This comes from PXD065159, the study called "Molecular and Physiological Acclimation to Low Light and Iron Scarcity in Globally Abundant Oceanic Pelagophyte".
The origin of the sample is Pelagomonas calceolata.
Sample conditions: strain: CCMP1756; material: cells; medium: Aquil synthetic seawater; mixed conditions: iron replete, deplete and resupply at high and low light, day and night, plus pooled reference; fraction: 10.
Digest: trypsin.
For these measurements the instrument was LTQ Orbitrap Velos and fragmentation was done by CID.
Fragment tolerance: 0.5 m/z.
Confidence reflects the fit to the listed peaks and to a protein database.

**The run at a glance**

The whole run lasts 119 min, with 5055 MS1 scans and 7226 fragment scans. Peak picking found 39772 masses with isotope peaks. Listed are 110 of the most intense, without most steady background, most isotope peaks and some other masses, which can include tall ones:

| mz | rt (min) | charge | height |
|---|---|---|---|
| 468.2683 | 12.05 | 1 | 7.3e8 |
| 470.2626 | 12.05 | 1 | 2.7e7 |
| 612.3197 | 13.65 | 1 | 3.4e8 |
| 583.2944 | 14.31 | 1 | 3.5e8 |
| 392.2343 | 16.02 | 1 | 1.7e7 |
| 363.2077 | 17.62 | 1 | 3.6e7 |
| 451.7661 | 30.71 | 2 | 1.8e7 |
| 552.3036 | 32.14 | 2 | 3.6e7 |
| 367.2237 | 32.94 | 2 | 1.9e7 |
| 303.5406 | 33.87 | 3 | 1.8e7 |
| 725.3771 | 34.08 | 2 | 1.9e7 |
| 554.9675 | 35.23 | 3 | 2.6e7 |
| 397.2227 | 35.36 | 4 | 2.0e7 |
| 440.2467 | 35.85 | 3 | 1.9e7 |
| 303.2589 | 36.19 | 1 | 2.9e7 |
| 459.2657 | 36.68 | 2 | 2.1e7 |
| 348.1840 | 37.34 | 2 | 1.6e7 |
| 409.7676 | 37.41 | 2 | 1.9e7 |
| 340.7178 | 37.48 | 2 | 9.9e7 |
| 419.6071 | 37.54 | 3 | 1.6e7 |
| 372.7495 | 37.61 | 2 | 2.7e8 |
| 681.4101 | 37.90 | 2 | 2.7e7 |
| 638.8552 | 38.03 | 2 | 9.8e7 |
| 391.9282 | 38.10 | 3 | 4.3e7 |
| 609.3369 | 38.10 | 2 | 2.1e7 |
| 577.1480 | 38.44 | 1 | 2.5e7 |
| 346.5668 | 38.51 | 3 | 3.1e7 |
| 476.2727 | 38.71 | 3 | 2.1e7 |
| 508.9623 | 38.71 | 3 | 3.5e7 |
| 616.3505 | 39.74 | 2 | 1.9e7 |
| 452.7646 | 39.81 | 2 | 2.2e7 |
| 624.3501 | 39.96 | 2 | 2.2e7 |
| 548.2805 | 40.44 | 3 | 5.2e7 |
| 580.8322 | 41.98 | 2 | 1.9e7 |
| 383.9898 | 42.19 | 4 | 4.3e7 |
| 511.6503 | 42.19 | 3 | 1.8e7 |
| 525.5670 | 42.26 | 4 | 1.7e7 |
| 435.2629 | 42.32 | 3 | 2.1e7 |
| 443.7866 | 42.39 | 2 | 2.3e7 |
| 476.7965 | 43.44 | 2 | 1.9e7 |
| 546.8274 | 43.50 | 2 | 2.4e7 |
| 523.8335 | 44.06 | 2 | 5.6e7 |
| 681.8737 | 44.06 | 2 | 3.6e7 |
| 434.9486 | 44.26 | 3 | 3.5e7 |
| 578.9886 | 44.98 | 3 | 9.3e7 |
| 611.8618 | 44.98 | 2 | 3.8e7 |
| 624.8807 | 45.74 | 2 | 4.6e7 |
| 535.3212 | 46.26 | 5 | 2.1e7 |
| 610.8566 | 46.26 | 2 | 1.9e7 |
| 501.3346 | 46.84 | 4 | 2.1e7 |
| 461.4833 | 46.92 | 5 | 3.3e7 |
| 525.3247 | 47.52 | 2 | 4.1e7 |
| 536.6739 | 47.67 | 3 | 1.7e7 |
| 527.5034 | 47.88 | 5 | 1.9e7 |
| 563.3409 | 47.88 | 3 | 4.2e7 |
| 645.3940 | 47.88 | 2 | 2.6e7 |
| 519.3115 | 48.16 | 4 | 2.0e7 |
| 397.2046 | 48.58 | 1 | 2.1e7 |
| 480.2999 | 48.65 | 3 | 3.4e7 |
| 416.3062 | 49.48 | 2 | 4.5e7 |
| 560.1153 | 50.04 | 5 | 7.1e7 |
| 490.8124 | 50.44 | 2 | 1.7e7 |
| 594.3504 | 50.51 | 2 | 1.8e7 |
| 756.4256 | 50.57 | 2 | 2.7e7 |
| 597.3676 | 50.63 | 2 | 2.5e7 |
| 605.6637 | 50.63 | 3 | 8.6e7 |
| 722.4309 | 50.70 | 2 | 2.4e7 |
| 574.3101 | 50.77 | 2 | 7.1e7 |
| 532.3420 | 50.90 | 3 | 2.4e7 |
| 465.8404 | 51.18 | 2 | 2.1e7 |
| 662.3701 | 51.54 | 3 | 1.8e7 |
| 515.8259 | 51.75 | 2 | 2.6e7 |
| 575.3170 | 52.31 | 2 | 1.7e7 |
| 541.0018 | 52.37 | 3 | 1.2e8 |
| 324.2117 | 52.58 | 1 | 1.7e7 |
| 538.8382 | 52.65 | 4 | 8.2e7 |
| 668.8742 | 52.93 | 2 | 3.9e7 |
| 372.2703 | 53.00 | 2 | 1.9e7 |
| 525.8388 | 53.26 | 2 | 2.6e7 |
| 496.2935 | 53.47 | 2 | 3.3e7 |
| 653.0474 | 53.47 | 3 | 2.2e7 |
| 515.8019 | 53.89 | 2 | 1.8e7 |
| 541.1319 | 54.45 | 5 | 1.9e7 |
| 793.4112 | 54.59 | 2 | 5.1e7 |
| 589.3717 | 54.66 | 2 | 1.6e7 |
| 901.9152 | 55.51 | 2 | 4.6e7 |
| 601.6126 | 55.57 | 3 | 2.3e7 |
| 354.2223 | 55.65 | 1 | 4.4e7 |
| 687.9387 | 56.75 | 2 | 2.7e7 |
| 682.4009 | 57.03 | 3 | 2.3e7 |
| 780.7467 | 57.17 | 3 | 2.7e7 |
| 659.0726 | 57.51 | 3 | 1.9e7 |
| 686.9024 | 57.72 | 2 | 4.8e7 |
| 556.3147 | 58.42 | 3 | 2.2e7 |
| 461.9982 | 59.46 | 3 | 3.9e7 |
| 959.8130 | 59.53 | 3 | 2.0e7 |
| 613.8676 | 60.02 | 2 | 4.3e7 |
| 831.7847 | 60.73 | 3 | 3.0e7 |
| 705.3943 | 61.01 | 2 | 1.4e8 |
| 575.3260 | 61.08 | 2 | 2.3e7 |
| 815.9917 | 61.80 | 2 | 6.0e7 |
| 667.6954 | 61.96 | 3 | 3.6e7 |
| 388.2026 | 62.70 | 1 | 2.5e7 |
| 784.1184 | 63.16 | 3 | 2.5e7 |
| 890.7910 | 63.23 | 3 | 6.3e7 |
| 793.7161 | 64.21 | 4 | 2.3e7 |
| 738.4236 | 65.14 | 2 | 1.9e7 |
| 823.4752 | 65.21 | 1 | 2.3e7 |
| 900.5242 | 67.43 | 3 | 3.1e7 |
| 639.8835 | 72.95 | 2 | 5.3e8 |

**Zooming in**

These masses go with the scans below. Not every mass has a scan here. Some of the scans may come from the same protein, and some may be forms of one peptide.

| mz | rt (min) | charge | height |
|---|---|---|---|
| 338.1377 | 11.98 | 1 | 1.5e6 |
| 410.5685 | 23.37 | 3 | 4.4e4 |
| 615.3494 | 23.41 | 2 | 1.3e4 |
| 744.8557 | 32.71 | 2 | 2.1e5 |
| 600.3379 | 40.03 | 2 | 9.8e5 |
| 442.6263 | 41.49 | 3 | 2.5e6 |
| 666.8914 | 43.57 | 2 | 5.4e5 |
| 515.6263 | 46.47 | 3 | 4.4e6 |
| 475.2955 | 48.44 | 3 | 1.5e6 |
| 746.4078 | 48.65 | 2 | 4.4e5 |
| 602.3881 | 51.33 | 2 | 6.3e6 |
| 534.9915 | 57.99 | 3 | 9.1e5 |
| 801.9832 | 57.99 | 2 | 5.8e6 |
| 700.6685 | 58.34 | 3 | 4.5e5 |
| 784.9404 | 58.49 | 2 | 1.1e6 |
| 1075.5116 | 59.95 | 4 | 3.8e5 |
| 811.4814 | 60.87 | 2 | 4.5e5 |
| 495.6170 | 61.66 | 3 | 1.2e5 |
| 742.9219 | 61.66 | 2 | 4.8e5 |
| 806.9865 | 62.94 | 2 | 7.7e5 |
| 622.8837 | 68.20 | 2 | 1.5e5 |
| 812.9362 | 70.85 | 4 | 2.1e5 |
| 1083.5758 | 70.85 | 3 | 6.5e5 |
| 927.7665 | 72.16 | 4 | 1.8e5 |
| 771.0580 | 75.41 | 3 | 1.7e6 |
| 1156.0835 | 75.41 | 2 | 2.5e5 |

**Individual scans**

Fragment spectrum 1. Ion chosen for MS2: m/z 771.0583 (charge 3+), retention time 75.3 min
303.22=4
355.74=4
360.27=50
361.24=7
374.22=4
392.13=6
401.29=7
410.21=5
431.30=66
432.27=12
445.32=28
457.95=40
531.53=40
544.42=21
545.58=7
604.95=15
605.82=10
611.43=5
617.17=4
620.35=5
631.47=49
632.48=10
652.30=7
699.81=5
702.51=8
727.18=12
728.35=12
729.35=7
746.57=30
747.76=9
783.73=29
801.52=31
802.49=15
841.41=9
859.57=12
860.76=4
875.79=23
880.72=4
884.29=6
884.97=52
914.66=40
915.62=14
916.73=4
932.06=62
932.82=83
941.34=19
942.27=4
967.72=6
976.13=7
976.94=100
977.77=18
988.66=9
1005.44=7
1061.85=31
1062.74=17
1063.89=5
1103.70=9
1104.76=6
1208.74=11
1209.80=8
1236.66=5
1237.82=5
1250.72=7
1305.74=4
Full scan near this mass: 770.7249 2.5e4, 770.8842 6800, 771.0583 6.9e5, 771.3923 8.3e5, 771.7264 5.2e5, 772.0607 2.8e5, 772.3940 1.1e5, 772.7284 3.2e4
Ion assignments:
- y2, 303.22
- y3, 360.27
- y4, 431.30
- y5, 544.42
- y6, 631.47
- y7, 746.57
- y8, 859.57
- y9, 988.66
- y10, 1103.70
- y11, 1250.72
- b3, 445.32
- b5, 702.51
- b6, 801.52
- b7, 914.66
- b7(2+), 457.95
- b8, 1061.85
- b8(2+), 531.53
- b9, 1208.74
- b9(2+), 604.95
- b11(2+), 727.18
- b12(2+), 783.73
- b15(2+), 941.34
- b16(2+), 976.94
- b10-H2O, 1305.74
- b14-H2O(2+), 875.79
- b15-H2O(2+), 932.06
- b16-H2O(2+), 967.72
- y3 iso1, 361.24
- y4 iso1, 432.27
- y5 iso1, 545.58
- y6 iso1, 632.48
- y7 iso1, 747.76
- b6 iso1, 802.49
- y8 iso1, 860.76
- b7 iso1, 915.62
- b8 iso1, 1062.74
- y10 iso1, 1104.76
- b9 iso1, 1209.80
Peptide candidates: {"[+229.1629]-GSAPC[+57.0215]VLFFDELDSIAGQR": "very strong"}

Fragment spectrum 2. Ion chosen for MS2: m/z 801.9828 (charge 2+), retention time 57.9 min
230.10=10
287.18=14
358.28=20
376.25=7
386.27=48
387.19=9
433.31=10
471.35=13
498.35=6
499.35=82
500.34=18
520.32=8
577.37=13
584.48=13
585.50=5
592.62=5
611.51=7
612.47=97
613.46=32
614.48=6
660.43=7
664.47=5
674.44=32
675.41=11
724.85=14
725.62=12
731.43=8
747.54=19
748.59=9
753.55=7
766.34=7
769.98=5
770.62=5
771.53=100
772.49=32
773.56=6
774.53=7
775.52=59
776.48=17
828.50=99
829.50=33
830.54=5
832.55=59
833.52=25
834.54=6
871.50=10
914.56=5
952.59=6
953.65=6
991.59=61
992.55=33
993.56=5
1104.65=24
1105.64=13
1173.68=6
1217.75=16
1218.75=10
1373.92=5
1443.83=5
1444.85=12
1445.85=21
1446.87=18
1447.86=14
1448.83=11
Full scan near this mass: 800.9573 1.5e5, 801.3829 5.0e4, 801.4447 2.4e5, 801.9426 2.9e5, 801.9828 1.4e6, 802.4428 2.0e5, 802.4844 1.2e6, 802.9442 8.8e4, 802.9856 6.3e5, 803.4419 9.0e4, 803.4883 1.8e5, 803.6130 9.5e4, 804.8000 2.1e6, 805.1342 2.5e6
Ion assignments:
- y1, 376.25
- y2, 433.31
- y3, 520.32
- y4, 577.37
- y5, 674.44
- y6, 771.53
- y7, 828.50
- y8, 991.59
- y9, 1104.65
- y10, 1217.75
- b1, 287.18
- b2, 386.27
- b3, 499.35
- b4, 612.47
- b5, 775.52
- b6, 832.55
- y6-H2O, 753.55
- a3, 471.35
- a4, 584.48
- a5, 747.54
- a2 or y1-H2O, 358.28
- b2 iso1, 387.19
- b3 iso1, 500.34
- b4 iso1, 613.46
- y5 iso1, 675.41
- y6 iso1, 772.49
- b5 iso1, 776.48
- y7 iso1, 829.50
- b6 iso1, 833.52
- y8 iso1, 992.55
- y9 iso1, 1105.64
- y10 iso1, 1218.75
Peptide candidates: {"[+229.1629]-GVLLYGPPGSGK[+229.1629]": "very strong"}

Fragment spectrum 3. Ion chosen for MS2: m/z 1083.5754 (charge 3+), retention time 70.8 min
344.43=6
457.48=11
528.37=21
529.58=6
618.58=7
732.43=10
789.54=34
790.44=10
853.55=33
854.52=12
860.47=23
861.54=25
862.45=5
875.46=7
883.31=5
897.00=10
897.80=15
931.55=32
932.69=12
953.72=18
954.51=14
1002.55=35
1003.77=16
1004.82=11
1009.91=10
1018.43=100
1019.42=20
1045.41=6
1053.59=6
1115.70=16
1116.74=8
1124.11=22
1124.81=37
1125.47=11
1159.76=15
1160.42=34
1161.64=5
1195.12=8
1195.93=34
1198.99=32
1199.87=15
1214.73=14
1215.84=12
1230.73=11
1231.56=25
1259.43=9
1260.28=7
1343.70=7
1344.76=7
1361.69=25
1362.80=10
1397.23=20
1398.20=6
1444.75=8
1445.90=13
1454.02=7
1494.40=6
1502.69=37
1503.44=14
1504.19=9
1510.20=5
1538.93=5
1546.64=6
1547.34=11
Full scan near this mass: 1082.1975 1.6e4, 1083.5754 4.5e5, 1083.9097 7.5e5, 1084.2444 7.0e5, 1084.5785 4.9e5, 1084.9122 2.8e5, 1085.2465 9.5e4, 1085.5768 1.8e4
Ion assignments:
- y7, 732.43
- y8, 789.54
- y9, 860.47
- y10, 931.55
- y11, 1002.55
- y12, 1115.70
- y13, 1214.73
- y14, 1343.70
- y25(2+), 1198.99
- y28(2+), 1361.69
- b1, 344.43
- b3, 528.37
- b6, 853.55
- b9(2+), 618.58
- b15(2+), 861.54
- b16(2+), 897.00
- b17(2+), 953.72
- b18(2+), 1018.43
- b20(2+), 1124.11
- b21(2+), 1159.76
- b22(2+), 1195.12
- b23(2+), 1230.73
- b24(2+), 1259.43
- b29(2+), 1502.69
- b2 or y10-H2O(2+), 457.48
- y8 iso1, 790.44
- b6 iso1, 854.52
- y10 iso1, 932.69
- y12 iso1, 1116.74
- y13 iso1, 1215.84
- y14 iso1, 1344.76
Peptide candidates: {"[+229.1629]-NLAPLDRPESLGGATALEVLAAAGGAQDDAR": "very strong"}

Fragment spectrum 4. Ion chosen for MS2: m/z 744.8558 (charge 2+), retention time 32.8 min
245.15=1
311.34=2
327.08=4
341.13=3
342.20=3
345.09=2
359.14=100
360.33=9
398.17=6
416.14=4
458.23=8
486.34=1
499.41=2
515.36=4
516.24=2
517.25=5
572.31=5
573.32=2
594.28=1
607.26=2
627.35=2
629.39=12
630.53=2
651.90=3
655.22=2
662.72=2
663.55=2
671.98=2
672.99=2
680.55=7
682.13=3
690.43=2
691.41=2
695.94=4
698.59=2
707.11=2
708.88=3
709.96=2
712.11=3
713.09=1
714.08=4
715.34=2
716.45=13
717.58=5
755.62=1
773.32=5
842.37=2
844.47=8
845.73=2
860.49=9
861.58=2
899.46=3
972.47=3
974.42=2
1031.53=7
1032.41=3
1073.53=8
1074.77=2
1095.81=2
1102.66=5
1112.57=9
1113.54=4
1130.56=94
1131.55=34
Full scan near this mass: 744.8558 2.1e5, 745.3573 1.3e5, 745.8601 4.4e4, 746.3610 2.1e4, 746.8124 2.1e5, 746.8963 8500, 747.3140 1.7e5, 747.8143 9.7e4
Ion assignments:
- y3, 359.14
- y4, 458.23
- y5, 515.36
- y6, 572.31
- y7, 629.39
- y8, 716.45
- y9, 844.47
- y10, 972.47
- y11, 1073.53
- y14(2+), 680.55
- b4, 416.14
- b5, 517.25
- b7, 773.32
- b8, 860.49
- b10, 974.42
- b11, 1031.53
- b12, 1130.56
- y3-H2O, 341.13
- y3-NH3, 342.20
- b3-H2O, 327.08
- b4-H2O, 398.17
- b9-H2O, 899.46
- b12-H2O, 1112.57
- y3 iso1, 360.33
- y6 iso1, 573.32
- y7 iso1, 630.53
- y8 iso1, 717.58
- b8 iso1, 861.58
- b11 iso1, 1032.41
- b12 iso1, 1131.55
Peptide candidates: {"[+42.0106]-SQSATQQSGGGVPSR": "very strong"}

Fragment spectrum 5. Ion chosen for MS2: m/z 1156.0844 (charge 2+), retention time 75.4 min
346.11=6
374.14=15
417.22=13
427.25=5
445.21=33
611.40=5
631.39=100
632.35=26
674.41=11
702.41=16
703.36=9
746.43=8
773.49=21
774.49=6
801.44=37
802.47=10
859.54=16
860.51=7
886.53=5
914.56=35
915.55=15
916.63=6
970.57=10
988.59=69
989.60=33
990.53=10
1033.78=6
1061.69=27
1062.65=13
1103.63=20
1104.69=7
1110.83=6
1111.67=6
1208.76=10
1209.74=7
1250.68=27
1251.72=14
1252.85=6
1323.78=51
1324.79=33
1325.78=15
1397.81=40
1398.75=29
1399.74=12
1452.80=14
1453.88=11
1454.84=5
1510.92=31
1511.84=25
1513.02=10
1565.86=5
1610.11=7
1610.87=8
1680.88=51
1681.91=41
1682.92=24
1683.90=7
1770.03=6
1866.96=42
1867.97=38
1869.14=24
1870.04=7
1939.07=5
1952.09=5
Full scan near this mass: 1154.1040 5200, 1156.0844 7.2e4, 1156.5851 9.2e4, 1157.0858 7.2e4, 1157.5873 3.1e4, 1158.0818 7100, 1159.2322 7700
Same neutral mass as scan 1, in a different charge state and at about the same time. Recurring here: scan 1's b8, b9, y6, y7, y8, y9, y10 and y11.
Ion assignments:
- y6, 631.39
- y7, 746.43
- y8, 859.54
- y9, 988.59
- y10, 1103.63
- y11, 1250.68
- y12, 1397.81
- y13, 1510.92
- y15, 1770.03
- y16, 1866.96
- b2, 374.14
- b3, 445.21
- b5, 702.41
- b6, 801.44
- b7, 914.56
- b8, 1061.69
- b9, 1208.76
- b10, 1323.78
- b11, 1452.80
- b12, 1565.86
- b13, 1680.88
- b16, 1952.09
- y9-H2O, 970.57
- b3-H2O, 427.25
- a3, 417.22
- a5, 674.41
- a6, 773.49
- a7, 886.53
- a8, 1033.78
- y6 iso1, 632.35
- b5 iso1, 703.36
- b6 iso1, 802.47
- y8 iso1, 860.51
- b7 iso1, 915.55
- y9 iso1, 989.60
- b8 iso1, 1062.65
- y10 iso1, 1104.69
- b9 iso1, 1209.74
- y11 iso1, 1251.72
- b10 iso1, 1324.79
- y12 iso1, 1398.75
- b11 iso1, 1453.88
- y13 iso1, 1511.84
- b13 iso1, 1681.91
- y16 iso1, 1867.97
Peptide candidates: {"[+229.1629]-GSAPC[+57.0215]VLFFDELDSIAGQR": "very strong"}

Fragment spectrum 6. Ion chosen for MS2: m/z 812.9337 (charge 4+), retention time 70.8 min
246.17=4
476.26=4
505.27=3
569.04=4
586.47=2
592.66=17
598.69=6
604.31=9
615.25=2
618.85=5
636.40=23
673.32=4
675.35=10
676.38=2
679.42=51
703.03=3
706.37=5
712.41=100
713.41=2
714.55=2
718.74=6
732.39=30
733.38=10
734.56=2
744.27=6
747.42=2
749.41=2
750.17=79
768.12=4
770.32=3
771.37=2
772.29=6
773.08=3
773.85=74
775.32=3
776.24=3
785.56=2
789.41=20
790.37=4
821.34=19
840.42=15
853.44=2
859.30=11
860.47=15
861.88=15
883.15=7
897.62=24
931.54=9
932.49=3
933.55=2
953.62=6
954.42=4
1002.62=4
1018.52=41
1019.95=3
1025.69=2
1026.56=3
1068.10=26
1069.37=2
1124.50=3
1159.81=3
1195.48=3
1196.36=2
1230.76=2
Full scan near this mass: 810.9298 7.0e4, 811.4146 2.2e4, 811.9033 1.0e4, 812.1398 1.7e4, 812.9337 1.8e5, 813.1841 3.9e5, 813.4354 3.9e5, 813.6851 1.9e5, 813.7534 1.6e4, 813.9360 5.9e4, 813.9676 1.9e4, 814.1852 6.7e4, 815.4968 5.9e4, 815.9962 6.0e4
Same neutral mass as scan 3, at another charge and at about the same time. Recurring here: that scan's b18(2+), b21(2+), b23(2+), y7, y8, y9, y10 and y11.
Ion assignments:
- y2, 246.17
- y4, 476.26
- y5, 604.31
- y6, 675.35
- y7, 732.39
- y8, 789.41
- y9, 860.47
- y10, 931.54
- y11, 1002.62
- b15(2+), 861.88
- b17(2+), 953.62
- b18(2+), 1018.52
- b21(2+), 1159.81
- b23(2+), 1230.76
- y6 iso1, 676.38
- y7 iso1, 733.38
- y8 iso1, 790.37
- y10 iso1, 932.49
Peptide candidates: {"[+229.1629]-NLAPLDRPESLGGATALEVLAAAGGAQDDAR": "very strong"}

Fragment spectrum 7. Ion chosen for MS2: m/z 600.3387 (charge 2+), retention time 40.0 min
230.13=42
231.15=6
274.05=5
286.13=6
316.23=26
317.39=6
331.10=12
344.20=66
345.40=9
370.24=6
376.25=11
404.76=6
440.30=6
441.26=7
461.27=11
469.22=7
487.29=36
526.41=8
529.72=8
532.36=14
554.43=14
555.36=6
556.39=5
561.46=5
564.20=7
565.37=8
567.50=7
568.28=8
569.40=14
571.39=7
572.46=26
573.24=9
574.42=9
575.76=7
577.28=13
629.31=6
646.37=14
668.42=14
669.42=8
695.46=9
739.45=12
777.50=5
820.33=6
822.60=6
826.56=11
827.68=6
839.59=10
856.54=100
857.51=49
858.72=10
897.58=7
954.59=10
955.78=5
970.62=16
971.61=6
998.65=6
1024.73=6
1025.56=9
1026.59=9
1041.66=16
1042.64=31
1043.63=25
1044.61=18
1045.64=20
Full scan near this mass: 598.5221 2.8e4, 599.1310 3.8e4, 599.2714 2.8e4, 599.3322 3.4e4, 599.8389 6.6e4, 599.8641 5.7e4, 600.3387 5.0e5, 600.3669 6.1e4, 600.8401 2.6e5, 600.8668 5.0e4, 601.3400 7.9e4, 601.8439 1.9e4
Ion assignments:
- y5, 461.27
- y6, 532.36
- y7, 646.37
- y9, 856.54
- b1, 344.20
- b2, 441.26
- b3, 554.43
- b4, 668.42
- b5, 739.45
- b6, 826.56
- b7, 897.58
- b8, 954.59
- b9, 1025.56
- y3-NH3, 286.13
- y7-NH3, 629.31
- a1, 316.23
- a3, 526.41
- b3 iso1, 555.36
- b4 iso1, 669.42
- b6 iso1, 827.68
- y9 iso1, 857.51
- b8 iso1, 955.78
Peptide candidates: {"[+229.1629]-NPLNASAGAR": "very strong"}

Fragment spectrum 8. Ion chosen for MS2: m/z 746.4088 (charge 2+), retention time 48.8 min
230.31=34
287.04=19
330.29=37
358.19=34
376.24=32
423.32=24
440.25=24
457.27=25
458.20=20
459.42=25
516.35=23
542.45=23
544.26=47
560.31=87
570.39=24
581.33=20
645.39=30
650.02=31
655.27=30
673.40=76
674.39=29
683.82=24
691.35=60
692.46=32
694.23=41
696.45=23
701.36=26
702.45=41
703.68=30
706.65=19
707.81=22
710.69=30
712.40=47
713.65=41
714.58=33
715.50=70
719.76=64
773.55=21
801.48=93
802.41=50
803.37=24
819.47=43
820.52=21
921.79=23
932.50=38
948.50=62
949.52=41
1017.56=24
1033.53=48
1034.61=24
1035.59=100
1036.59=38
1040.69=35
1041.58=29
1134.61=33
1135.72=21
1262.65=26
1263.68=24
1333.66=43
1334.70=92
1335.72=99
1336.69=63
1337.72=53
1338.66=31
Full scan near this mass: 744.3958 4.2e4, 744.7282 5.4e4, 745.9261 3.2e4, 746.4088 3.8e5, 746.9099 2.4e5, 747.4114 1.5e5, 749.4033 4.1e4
Ion assignments:
- y4, 457.27
- y5, 544.26
- y6, 691.35
- y7, 819.47
- y8, 932.50
- y9, 1033.53
- y10, 1134.61
- b1, 287.04
- b2, 358.19
- b3, 459.42
- b4, 560.31
- b5, 673.40
- b6, 801.48
- b7, 948.50
- b8, 1035.59
- y4-NH3, 440.25
- b4-H2O, 542.45
- b8-H2O, 1017.56
- a2, 330.29
- a5, 645.39
- b5 iso1, 674.39
- y6 iso1, 692.46
- b6 iso1, 802.41
- y7 iso1, 820.52
- b7 iso1, 949.52
- y9 iso1, 1034.61
- b8 iso1, 1036.59
- y10 iso1, 1135.72
Peptide candidates: {"[+229.1629]-GATTIQFSPQGR": "very strong"}

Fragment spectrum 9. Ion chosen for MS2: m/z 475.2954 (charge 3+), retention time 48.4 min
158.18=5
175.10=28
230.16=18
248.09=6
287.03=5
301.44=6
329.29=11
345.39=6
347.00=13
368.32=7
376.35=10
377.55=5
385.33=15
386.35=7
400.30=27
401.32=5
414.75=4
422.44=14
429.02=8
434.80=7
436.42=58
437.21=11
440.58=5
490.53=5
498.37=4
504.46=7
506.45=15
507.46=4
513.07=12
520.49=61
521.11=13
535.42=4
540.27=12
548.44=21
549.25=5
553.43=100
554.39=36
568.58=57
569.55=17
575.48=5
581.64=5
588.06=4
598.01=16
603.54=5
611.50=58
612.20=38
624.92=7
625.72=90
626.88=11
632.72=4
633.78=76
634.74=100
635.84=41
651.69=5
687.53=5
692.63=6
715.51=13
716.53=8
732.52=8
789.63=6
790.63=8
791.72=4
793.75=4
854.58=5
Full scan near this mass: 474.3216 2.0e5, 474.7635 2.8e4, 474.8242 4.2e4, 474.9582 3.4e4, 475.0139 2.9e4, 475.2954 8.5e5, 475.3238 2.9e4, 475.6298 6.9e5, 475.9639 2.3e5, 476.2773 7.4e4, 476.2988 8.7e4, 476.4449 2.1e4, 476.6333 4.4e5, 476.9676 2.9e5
Ion assignments:
- y1, 175.10
- y3, 385.33
- y5, 553.43
- y7(2+), 429.02
- y9(2+), 513.07
- y10(2+), 548.44
- b1, 329.29
- b2, 400.30
- b5, 715.51
- b6(2+), 436.42
- b8(2+), 520.49
- b10(2+), 625.72
- y1-NH3, 158.18
- y3-NH3, 368.32
- b6-NH3, 854.58
- b4 or b9(2+), 568.58
- b2 iso1, 401.32
- y5 iso1, 554.39
Peptide candidates: {"[+229.1629]-VAPAFRPAPLR": "very strong"}

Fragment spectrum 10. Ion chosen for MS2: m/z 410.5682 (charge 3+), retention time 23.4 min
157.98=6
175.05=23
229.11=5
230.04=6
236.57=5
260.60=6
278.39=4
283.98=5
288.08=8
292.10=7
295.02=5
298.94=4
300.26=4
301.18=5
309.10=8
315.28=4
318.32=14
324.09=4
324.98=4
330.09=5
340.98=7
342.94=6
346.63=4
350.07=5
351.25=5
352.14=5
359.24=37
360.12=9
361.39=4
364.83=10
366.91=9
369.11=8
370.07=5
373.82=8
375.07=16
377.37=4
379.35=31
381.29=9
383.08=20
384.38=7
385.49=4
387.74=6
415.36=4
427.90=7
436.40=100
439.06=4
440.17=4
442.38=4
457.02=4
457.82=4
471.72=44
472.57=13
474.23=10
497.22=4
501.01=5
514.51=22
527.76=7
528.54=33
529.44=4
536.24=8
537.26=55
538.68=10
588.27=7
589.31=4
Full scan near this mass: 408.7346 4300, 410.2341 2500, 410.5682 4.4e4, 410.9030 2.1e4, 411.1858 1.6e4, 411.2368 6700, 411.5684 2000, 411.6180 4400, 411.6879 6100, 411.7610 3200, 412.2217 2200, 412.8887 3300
Ion assignments:
- y1, 175.05
- y2, 288.08
- y3, 359.24
- y4, 474.23
- y5, 588.27
- b1, 301.18
- b6(2+), 436.40
- b7(2+), 471.72
- b8(2+), 528.54
- y3 iso1, 360.12
Peptide candidates: {"[+229.1629]-ARGQNDAIR": "very strong"}

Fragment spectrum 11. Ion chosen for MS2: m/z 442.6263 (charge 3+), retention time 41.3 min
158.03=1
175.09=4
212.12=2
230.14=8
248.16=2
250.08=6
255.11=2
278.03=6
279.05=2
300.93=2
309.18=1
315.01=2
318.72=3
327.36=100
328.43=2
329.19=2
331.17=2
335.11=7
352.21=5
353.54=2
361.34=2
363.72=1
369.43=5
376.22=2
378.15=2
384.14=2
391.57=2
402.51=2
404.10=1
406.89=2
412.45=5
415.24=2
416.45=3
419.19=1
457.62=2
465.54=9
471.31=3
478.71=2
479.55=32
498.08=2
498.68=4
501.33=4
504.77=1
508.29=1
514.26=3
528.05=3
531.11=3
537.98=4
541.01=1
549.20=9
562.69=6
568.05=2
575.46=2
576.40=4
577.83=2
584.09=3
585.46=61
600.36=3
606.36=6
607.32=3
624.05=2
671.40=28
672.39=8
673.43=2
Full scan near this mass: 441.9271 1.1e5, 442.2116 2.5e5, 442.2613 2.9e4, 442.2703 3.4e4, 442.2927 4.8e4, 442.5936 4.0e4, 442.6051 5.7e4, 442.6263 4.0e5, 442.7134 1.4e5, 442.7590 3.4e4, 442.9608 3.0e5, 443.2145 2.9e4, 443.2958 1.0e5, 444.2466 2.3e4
Ion assignments:
- y1, 175.09
- b1, 331.17
- b3, 501.33
- b4, 600.36
- b5(2+), 479.55
- b7(2+), 576.40
Peptide candidates: {"[+229.1629]-TLGVK[+229.1629]PPR": "strong"}

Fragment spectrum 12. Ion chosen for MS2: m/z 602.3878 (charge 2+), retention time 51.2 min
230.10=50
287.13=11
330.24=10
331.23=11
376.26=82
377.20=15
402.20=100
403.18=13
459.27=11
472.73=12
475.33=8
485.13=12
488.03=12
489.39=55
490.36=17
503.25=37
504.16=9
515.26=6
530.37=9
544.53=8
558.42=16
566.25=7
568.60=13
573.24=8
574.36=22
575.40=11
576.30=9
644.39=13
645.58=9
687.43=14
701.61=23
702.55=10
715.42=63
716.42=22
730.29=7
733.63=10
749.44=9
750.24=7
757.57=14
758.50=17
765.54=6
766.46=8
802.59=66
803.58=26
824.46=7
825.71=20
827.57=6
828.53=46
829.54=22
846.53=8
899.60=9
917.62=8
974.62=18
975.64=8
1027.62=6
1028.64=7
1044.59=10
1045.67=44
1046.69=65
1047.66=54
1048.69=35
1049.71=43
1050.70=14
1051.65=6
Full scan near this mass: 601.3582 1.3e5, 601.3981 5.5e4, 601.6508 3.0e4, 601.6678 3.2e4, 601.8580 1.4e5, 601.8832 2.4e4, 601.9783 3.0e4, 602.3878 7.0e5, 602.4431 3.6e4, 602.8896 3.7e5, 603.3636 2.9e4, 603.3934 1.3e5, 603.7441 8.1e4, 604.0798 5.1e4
Ion assignments:
- y1, 376.26
- y2, 489.39
- y4, 701.61
- y5, 802.59
- y6, 917.62
- y6(2+), 459.27
- b1, 287.13
- b2, 402.20
- b3, 503.25
- b5, 715.42
- b6, 828.53
- y6-H2O, 899.60
- a3, 475.33
- a4, 574.36
- a5, 687.43
- y1 iso1, 377.20
- b2 iso1, 403.18
- y2 iso1, 490.36
- b3 iso1, 504.16
- y4 iso1, 702.55
- b5 iso1, 716.42
- y5 iso1, 803.58
- b6 iso1, 829.54
Peptide candidates: {"[+229.1629]-GDTVLIK[+229.1629]": "strong"}

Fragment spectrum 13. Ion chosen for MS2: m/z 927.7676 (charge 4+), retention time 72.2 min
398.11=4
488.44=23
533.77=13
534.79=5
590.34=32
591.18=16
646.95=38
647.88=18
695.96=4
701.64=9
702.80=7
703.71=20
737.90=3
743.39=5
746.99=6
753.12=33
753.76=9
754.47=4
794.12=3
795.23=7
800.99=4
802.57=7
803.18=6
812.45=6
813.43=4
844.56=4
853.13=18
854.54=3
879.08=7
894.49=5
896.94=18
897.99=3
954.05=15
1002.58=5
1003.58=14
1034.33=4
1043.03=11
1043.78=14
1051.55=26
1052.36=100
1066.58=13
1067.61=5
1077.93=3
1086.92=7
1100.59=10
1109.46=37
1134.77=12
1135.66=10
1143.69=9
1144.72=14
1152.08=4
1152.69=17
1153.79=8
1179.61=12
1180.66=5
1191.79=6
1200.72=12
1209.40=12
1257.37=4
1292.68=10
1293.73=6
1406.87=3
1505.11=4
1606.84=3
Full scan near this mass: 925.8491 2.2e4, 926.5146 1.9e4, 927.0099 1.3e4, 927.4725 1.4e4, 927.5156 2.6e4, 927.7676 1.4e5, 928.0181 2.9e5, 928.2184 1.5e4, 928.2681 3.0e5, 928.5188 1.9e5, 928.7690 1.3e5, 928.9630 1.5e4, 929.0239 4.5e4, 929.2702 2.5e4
Ion assignments:
- y9, 1505.11
- y9(2+), 753.12
- y10(2+), 802.57
- y12(2+), 896.94
- y13(2+), 954.05
- y14(2+), 1003.58
- y15(2+), 1051.55
- y15(3+), 701.64
- y17(2+), 1152.08
- b5, 743.39
- b7, 1066.58
- b7(2+), 533.77
- b8, 1179.61
- b8(2+), 590.34
- b9, 1292.68
- b9(2+), 646.95
- b12, 1606.84
- b16(2+), 1002.58
- b7 iso1, 1067.61
- b8 iso1, 1180.66
- b9 iso1, 1293.73
Peptide candidates: {"[+229.1629]-AC[+57.0215]PNAC[+57.0215]YLIISNPVNSTVPIFAETLK[+229.1629]K[+229.1629]": "very strong"}

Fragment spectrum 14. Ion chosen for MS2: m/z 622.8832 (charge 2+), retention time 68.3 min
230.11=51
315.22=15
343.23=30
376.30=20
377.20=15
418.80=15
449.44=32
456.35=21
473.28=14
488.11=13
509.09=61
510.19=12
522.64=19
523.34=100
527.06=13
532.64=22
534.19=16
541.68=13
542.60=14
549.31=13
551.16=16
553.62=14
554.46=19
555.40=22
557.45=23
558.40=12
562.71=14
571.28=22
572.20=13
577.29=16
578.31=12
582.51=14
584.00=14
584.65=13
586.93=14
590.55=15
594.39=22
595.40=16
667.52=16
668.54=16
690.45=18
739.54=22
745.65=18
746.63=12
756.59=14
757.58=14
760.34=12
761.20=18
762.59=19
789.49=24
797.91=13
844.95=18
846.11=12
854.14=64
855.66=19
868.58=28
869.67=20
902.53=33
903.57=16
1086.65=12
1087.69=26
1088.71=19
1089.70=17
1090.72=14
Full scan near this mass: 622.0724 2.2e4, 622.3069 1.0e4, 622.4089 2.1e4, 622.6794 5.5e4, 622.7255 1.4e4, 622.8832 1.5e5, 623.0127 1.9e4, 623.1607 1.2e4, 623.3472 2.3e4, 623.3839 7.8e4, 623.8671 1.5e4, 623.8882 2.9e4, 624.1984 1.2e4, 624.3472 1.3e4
Ion assignments:
- y3, 377.20
- y5, 577.29
- y6, 690.45
- y7, 789.49
- y8, 902.53
- b1, 343.23
- b2, 456.35
- b3, 555.40
- b5, 739.54
- b6, 868.58
- a1, 315.22
- y8 iso1, 903.57
Peptide candidates: {"[+229.1629]-IIVLAEMAR": "very strong"}

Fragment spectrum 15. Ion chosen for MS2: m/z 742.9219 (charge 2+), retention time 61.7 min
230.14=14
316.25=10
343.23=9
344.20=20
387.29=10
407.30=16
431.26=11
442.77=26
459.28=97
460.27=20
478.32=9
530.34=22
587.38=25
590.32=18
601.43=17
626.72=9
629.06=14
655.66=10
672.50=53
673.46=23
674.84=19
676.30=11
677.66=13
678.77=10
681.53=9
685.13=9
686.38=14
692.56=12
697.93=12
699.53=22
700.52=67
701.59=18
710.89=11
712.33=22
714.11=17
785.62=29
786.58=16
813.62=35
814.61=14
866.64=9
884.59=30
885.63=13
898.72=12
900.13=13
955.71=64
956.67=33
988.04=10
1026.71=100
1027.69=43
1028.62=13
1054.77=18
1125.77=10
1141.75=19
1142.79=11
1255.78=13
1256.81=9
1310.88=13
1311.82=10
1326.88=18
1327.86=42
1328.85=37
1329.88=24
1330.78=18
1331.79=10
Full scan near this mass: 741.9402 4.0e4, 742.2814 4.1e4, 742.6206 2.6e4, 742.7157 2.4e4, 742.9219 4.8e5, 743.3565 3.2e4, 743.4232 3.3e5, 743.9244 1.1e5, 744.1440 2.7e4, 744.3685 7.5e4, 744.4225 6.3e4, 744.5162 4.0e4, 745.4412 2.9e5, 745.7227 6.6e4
Ion assignments:
- y6, 601.43
- y7, 672.50
- y8, 785.62
- y9, 898.72
- y10, 955.71
- y11, 1026.71
- y12, 1141.75
- b1, 344.20
- b2, 459.28
- b4, 587.38
- b5, 700.52
- b6, 813.62
- b7, 884.59
- b9, 1054.77
- b10, 1125.77
- b12, 1310.88
- b7-H2O, 866.64
- a1, 316.25
- y4 or a2, 431.26
- b3 or y5, 530.34
- b2 iso1, 460.27
- y7 iso1, 673.46
- b5 iso1, 701.59
- y8 iso1, 786.58
- b6 iso1, 814.61
- b7 iso1, 885.63
- y10 iso1, 956.67
- y11 iso1, 1027.69
- y12 iso1, 1142.79
- b12 iso1, 1311.82
Peptide candidates: {"[+229.1629]-NDAGLLAAVANAR": "very strong"}

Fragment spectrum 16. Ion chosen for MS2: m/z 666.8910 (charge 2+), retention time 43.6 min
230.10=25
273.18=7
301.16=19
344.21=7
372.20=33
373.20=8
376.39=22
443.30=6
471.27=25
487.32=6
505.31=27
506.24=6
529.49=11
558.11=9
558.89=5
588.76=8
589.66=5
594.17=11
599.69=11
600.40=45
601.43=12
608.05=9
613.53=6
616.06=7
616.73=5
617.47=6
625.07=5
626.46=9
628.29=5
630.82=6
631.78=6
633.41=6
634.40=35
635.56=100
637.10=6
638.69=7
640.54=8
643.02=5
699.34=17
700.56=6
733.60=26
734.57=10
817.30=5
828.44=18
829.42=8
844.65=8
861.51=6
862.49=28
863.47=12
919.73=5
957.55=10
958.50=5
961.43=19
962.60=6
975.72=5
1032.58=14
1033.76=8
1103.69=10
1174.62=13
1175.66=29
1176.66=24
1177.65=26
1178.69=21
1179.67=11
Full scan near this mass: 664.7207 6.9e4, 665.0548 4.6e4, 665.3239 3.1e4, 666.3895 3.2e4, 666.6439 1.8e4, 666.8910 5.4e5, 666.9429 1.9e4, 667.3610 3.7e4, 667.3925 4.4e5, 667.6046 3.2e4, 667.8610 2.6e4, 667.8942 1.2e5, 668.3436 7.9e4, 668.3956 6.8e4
Ion assignments:
- y1, 376.39
- y2, 505.31
- y3, 634.40
- y5, 862.49
- y6, 961.43
- y7, 1032.58
- b1, 301.16
- b2, 372.20
- b3, 471.27
- b4, 600.40
- b5, 699.34
- b6, 828.44
- b7, 957.55
- y2-H2O, 487.32
- a1, 273.18
- a2, 344.21
- a3, 443.30
- b2 iso1, 373.20
- y2 iso1, 506.24
- b4 iso1, 601.43
- b6 iso1, 829.42
- y5 iso1, 863.47
- b7 iso1, 958.50
- y6 iso1, 962.60
- y7 iso1, 1033.76
Peptide candidates: {"[+229.1629]-AAVEVEEK[+229.1629]": "very strong"}

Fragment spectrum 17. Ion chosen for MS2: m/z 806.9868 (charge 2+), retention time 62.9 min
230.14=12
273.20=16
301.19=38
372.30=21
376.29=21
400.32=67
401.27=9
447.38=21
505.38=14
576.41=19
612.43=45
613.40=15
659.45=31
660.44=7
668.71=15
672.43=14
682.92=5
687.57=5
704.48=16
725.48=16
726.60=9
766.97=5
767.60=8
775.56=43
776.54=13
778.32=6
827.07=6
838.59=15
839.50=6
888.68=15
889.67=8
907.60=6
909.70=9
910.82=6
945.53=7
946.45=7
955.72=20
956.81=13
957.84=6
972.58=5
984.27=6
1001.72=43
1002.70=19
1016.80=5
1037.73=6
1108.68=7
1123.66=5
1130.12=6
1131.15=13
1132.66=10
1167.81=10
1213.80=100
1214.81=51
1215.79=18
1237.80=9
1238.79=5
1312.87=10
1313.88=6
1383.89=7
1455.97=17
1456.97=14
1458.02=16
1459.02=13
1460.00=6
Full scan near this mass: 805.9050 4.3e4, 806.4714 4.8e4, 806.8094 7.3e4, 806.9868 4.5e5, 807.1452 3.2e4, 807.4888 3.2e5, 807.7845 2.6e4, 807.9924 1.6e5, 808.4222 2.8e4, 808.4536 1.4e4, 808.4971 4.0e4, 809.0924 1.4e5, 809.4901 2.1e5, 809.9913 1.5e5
Ion assignments:
- y1, 376.29
- y2, 505.38
- y3, 576.41
- y4, 704.48
- y5, 775.56
- y6, 888.68
- y7, 1001.72
- y9, 1213.80
- y10, 1312.87
- b1, 301.19
- b2, 400.32
- b4, 612.43
- b5, 725.48
- b6, 838.59
- b7, 909.70
- b8, 1037.73
- b9, 1108.68
- b10, 1237.80
- y4-NH3, 687.57
- a1, 273.20
- a2, 372.30
- b2 iso1, 401.27
- b4 iso1, 613.40
- b5 iso1, 726.60
- y5 iso1, 776.54
- b6 iso1, 839.50
- y6 iso1, 889.67
- b7 iso1, 910.82
- y7 iso1, 1002.70
- y9 iso1, 1214.81
- b10 iso1, 1238.79
- y10 iso1, 1313.88
Peptide candidates: {"[+229.1629]-AVPDLIAQAEK[+229.1629]": "very strong"}

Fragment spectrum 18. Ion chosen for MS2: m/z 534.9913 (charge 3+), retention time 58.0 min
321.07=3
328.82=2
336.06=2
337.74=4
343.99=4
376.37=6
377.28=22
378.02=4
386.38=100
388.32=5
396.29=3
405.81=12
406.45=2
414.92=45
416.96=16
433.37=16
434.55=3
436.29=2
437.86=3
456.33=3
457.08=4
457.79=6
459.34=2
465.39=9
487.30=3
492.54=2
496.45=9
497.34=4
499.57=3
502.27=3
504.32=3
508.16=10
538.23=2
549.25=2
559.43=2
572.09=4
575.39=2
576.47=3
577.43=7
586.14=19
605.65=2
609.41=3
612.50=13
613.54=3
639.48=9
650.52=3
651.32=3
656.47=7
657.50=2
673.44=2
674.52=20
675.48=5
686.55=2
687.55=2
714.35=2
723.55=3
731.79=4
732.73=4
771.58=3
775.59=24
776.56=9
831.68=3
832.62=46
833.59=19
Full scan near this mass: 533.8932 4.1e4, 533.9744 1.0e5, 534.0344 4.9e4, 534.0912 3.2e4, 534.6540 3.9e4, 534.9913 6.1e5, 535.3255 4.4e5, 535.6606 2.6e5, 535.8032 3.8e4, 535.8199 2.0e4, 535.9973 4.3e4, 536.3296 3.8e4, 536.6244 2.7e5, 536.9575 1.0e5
Same neutral mass as scan 2, in a different charge state and at about the same time. Shared peaks include scan 2's b4, b5, b6, y1, y2, y4, y5 and y6.
Ion assignments:
- y1, 376.37
- y2, 433.37
- y4, 577.43
- y5, 674.52
- y6, 771.58
- y7(2+), 414.92
- y8(2+), 496.45
- y10(2+), 609.41
- b4, 612.50
- b5, 775.59
- b6, 832.62
- b6(2+), 416.96
- b7(2+), 465.39
- b10(2+), 586.14
- y5-H2O, 656.47
- y6-H2O(2+), 377.28
- y7-H2O(2+), 405.81
- b2 or y6(2+), 386.38
- y2 iso1, 434.55
- b4 iso1, 613.54
- y5 iso1, 675.48
- b5 iso1, 776.56
- b6 iso1, 833.59
Peptide candidates: {"[+229.1629]-GVLLYGPPGSGK[+229.1629]": "very strong"}

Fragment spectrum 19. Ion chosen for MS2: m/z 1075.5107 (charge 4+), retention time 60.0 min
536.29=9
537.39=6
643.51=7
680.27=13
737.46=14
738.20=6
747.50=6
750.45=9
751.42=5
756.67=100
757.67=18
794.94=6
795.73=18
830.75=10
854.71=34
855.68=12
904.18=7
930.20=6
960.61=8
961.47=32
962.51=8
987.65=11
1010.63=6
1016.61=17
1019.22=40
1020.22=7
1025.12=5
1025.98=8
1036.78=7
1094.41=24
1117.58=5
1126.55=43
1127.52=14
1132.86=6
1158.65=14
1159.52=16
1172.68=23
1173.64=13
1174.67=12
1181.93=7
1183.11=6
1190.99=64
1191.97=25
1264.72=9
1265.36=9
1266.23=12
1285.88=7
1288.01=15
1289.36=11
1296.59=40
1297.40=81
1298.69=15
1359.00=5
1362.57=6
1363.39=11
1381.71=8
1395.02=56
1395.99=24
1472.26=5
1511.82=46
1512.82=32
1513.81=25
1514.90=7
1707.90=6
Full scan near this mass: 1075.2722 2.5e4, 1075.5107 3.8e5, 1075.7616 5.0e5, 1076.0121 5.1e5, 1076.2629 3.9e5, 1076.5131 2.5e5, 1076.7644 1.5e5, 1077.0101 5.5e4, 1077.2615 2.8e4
Ion assignments:
- y6, 750.45
- y9(2+), 536.29
- y10, 1172.68
- y11, 1285.88
- y11(2+), 643.51
- y13, 1511.82
- y13(2+), 756.67
- y15, 1707.90
- y15(2+), 854.71
- y17(2+), 960.61
- y18(2+), 1025.12
- b9, 1359.00
- b9(2+), 680.27
- b10(2+), 737.46
- b11(2+), 794.94
- b12(2+), 830.75
- b13(2+), 904.18
- b14(2+), 961.47
- b15(2+), 1019.22
- b18(2+), 1190.99
- b20(2+), 1296.59
- b22(2+), 1395.02
- a7, 1158.65
- b20-H2O(2+) or b20-NH3(2+), 1288.01
- y6 iso1, 751.42
- y10 iso1, 1173.64
- y13 iso1, 1512.82
Peptide candidates: {"[+229.1629]-LK[+229.1629]AENATGDDDAM[+15.9949]DDVDEPDPVPEITPSHFEEAVR": "strong"}

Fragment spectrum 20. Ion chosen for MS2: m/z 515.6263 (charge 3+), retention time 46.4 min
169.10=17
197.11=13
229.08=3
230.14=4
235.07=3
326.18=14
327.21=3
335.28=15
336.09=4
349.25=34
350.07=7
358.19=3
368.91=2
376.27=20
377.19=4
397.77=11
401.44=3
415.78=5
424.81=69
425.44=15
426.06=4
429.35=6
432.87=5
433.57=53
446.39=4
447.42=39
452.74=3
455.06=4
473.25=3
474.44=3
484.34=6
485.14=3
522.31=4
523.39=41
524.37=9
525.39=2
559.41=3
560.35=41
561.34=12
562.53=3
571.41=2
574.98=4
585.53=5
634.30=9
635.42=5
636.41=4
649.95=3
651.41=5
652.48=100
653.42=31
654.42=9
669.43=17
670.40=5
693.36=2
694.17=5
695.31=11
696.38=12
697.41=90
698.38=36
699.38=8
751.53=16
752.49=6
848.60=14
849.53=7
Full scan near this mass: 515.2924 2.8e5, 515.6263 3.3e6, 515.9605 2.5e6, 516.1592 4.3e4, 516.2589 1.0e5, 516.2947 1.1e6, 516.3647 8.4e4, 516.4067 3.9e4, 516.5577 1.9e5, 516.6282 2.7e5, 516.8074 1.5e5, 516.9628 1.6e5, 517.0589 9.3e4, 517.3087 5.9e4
Ion assignments:
- y1, 376.27
- y2, 523.39
- y3, 652.48
- y4, 751.53
- y5, 848.60
- y5(2+), 424.81
- b1, 358.19
- b2, 429.35
- b3, 560.35
- b4, 697.41
- b4(2+), 349.25
- b5(2+), 397.77
- b6(2+), 447.42
- y1 iso1, 377.19
- y2 iso1, 524.37
- b3 iso1, 561.34
- y3 iso1, 653.42
- b4 iso1, 698.38
- y4 iso1, 752.49
- y5 iso1, 849.53
Peptide candidates: {"[+229.1629]-QAMHPVEFK[+229.1629]": "very strong"}

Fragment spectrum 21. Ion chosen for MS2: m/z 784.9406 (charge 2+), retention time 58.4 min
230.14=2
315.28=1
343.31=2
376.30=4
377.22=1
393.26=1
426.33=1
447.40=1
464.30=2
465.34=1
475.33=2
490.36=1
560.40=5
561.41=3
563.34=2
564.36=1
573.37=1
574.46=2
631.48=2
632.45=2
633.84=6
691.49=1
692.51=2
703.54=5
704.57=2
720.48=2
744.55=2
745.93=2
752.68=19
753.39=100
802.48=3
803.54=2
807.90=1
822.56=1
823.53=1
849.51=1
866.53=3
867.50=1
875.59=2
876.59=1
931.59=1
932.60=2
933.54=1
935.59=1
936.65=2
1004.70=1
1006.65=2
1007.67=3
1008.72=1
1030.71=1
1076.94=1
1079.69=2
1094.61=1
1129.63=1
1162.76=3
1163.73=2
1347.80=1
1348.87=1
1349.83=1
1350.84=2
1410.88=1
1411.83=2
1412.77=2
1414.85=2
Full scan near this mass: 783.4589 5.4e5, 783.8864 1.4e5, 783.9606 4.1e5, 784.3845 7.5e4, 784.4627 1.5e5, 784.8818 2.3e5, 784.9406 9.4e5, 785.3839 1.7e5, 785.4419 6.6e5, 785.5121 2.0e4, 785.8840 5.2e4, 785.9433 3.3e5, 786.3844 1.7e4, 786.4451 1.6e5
Ion assignments:
- y1, 376.30
- y4, 703.54
- y7, 932.60
- b1, 343.31
- b6, 866.53
- y1 iso1, 377.22
- y4 iso1, 704.57
- b6 iso1, 867.50
- y7 iso1, 933.54
Peptide candidates: {"[+229.1629]-IM[+15.9949]FGGDEVVK[+229.1629]": "strong"}

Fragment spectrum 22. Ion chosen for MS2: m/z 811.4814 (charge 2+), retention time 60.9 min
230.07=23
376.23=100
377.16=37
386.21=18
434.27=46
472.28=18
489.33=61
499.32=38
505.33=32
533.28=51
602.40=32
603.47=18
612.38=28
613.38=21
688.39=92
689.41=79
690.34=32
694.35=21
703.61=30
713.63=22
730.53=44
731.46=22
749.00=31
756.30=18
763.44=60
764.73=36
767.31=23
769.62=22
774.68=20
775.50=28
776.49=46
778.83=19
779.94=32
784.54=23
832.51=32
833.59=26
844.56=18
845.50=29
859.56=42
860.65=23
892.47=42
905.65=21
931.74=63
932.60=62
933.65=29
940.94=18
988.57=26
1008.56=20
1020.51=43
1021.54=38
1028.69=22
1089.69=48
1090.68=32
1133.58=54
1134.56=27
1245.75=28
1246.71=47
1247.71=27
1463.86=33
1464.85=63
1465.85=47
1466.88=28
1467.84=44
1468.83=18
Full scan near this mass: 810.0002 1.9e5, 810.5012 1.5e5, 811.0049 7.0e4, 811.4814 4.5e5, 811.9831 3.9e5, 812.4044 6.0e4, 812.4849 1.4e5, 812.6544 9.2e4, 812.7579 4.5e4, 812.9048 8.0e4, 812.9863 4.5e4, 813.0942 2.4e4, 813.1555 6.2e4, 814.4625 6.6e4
Ion assignments:
- y1, 376.23
- y2, 489.33
- y3, 602.40
- y4, 730.53
- y5, 859.56
- y6, 988.57
- y7, 1089.69
- y9, 1245.75
- b2, 434.27
- b3, 533.28
- b5, 763.44
- b6, 892.47
- b7, 1020.51
- b8, 1133.58
- b9, 1246.71
- y2-NH3, 472.28
- a3, 505.33
- y4 iso1, 731.46
- y5 iso1, 860.65
- y7 iso1, 1090.68
- b8 iso1, 1134.56
- b9 iso1, 1247.71
Peptide candidates: {"[+229.1629]-FGVTEEQIIK[+229.1629]": "very strong"}

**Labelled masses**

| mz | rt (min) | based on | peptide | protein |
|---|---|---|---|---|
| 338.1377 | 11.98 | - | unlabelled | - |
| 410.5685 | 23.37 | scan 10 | [+229.1629]-ARGQNDAIR | Vesicle transport v-SNARE N-terminal domain-containing protein (A0A8J2X3Q6) |
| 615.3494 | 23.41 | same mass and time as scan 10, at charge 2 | [+229.1629]-ARGQNDAIR | Vesicle transport v-SNARE N-terminal domain-containing protein (A0A8J2X3Q6) |
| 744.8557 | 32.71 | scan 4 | [+42.0106]-SQSATQQSGGGVPSR | Uncharacterized protein (A0A8J2SBZ0) |
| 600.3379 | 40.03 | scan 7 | [+229.1629]-NPLNASAGAR | Vesicle transport v-SNARE N-terminal domain-containing protein (A0A8J2X3Q6) |
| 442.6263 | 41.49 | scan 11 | [+229.1629]-TLGVK[+229.1629]PPR | Cell division cycle protein 48 (A0A8J2WV58) |
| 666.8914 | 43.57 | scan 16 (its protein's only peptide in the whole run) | [+229.1629]-AAVEVEEK[+229.1629] | CYTH domain-containing protein (A0A7S3ZPQ6) (rests on one peptide) |
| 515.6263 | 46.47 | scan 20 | [+229.1629]-QAMHPVEFK[+229.1629] | Cell division cycle protein 48 (A0A8J2WV58) |
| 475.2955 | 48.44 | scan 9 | [+229.1629]-VAPAFRPAPLR | DNA damage-binding protein 1 (A0A8J2SGG8) |
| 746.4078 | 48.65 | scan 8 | [+229.1629]-GATTIQFSPQGR | Uncharacterized protein (A0A8J2SBZ0) |
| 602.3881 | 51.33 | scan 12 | [+229.1629]-GDTVLIK[+229.1629] | Cell division cycle protein 48 (A0A8J2WV58) |
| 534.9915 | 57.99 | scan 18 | [+229.1629]-GVLLYGPPGSGK[+229.1629] | Cell division cycle protein 48 (A0A8J2WV58) |
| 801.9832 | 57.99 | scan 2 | [+229.1629]-GVLLYGPPGSGK[+229.1629] | Cell division cycle protein 48 (A0A8J2WV58) |
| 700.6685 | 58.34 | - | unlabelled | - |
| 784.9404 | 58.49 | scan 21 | [+229.1629]-IM[+15.9949]FGGDEVVK[+229.1629] | Malate dehydrogenase (A0A6S8SZ53) |
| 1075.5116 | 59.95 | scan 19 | [+229.1629]-LK[+229.1629]AENATGDDDAM[+15.9949]DDVDEPDPVPEITPSHFEEAVR | Cell division cycle protein 48 (A0A8J2WV58) |
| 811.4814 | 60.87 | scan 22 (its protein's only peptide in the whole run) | [+229.1629]-FGVTEEQIIK[+229.1629] | 15-cis-phytoene synthase (A0A8J2SD74) (rests on one peptide) |
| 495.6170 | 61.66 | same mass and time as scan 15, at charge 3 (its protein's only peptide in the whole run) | [+229.1629]-NDAGLLAAVANAR | Aminoglycoside phosphotransferase domain-containing protein (A0A8J2SAQ7) (rests on one peptide) |
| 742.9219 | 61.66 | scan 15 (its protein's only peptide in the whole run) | [+229.1629]-NDAGLLAAVANAR | Aminoglycoside phosphotransferase domain-containing protein (A0A8J2SAQ7) (rests on one peptide) |
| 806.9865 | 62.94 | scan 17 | [+229.1629]-AVPDLIAQAEK[+229.1629] | Malate dehydrogenase (A0A6S8SZ53) |
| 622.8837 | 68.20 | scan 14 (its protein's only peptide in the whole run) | [+229.1629]-IIVLAEMAR | Dynein regulatory complex subunit 2 (A0A8J2SCG7) (rests on one peptide) |
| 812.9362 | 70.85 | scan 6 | [+229.1629]-NLAPLDRPESLGGATALEVLAAAGGAQDDAR | DNA damage-binding protein 1 (A0A8J2SGG8) |
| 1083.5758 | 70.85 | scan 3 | [+229.1629]-NLAPLDRPESLGGATALEVLAAAGGAQDDAR | DNA damage-binding protein 1 (A0A8J2SGG8) |
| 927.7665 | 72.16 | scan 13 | [+229.1629]-AC[+57.0215]PNAC[+57.0215]YLIISNPVNSTVPIFAETLK[+229.1629]K[+229.1629] | Malate dehydrogenase (A0A6S8SZ53) |
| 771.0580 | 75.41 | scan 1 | [+229.1629]-GSAPC[+57.0215]VLFFDELDSIAGQR | Cell division cycle protein 48 (A0A8J2WV58) |
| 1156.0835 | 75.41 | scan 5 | [+229.1629]-GSAPC[+57.0215]VLFFDELDSIAGQR | Cell division cycle protein 48 (A0A8J2WV58) |

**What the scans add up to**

- Scans 1, 2, 5, 11, 12, 18, 19 and 20: 6 peptides of Cell division cycle protein 48 (PECAL_2P16270, A0A8J2WV58). These scans cover residues 45-51, 147-155, 222-241, 558-576 and 702-736 of its 799 residues.
- Scans 3, 6 and 9: 2 peptides of DNA damage-binding protein 1 (PECAL_3P18210, A0A8J2SGG8). These scans cover residues 389-430 of its 1219 residues.
- Scans 4 and 8: 2 peptides of Uncharacterized protein (PECAL_2P19510, A0A8J2SBZ0). These scans cover residues 2-16 and 393-404 of its 809 residues.
- Scans 7 and 10: 2 peptides of Vesicle transport v-SNARE N-terminal domain-containing protein (PECAL_6P08990, A0A8J2X3Q6). These scans cover residues 103-112 and 122-130 of its 212 residues.
- Scans 13, 17 and 21: 3 peptides of Malate dehydrogenase (PCAL00307_LOCUS5299, A0A6S8SZ53). These scans cover residues 161-187, 259-268 and 348-358 of its 365 residues.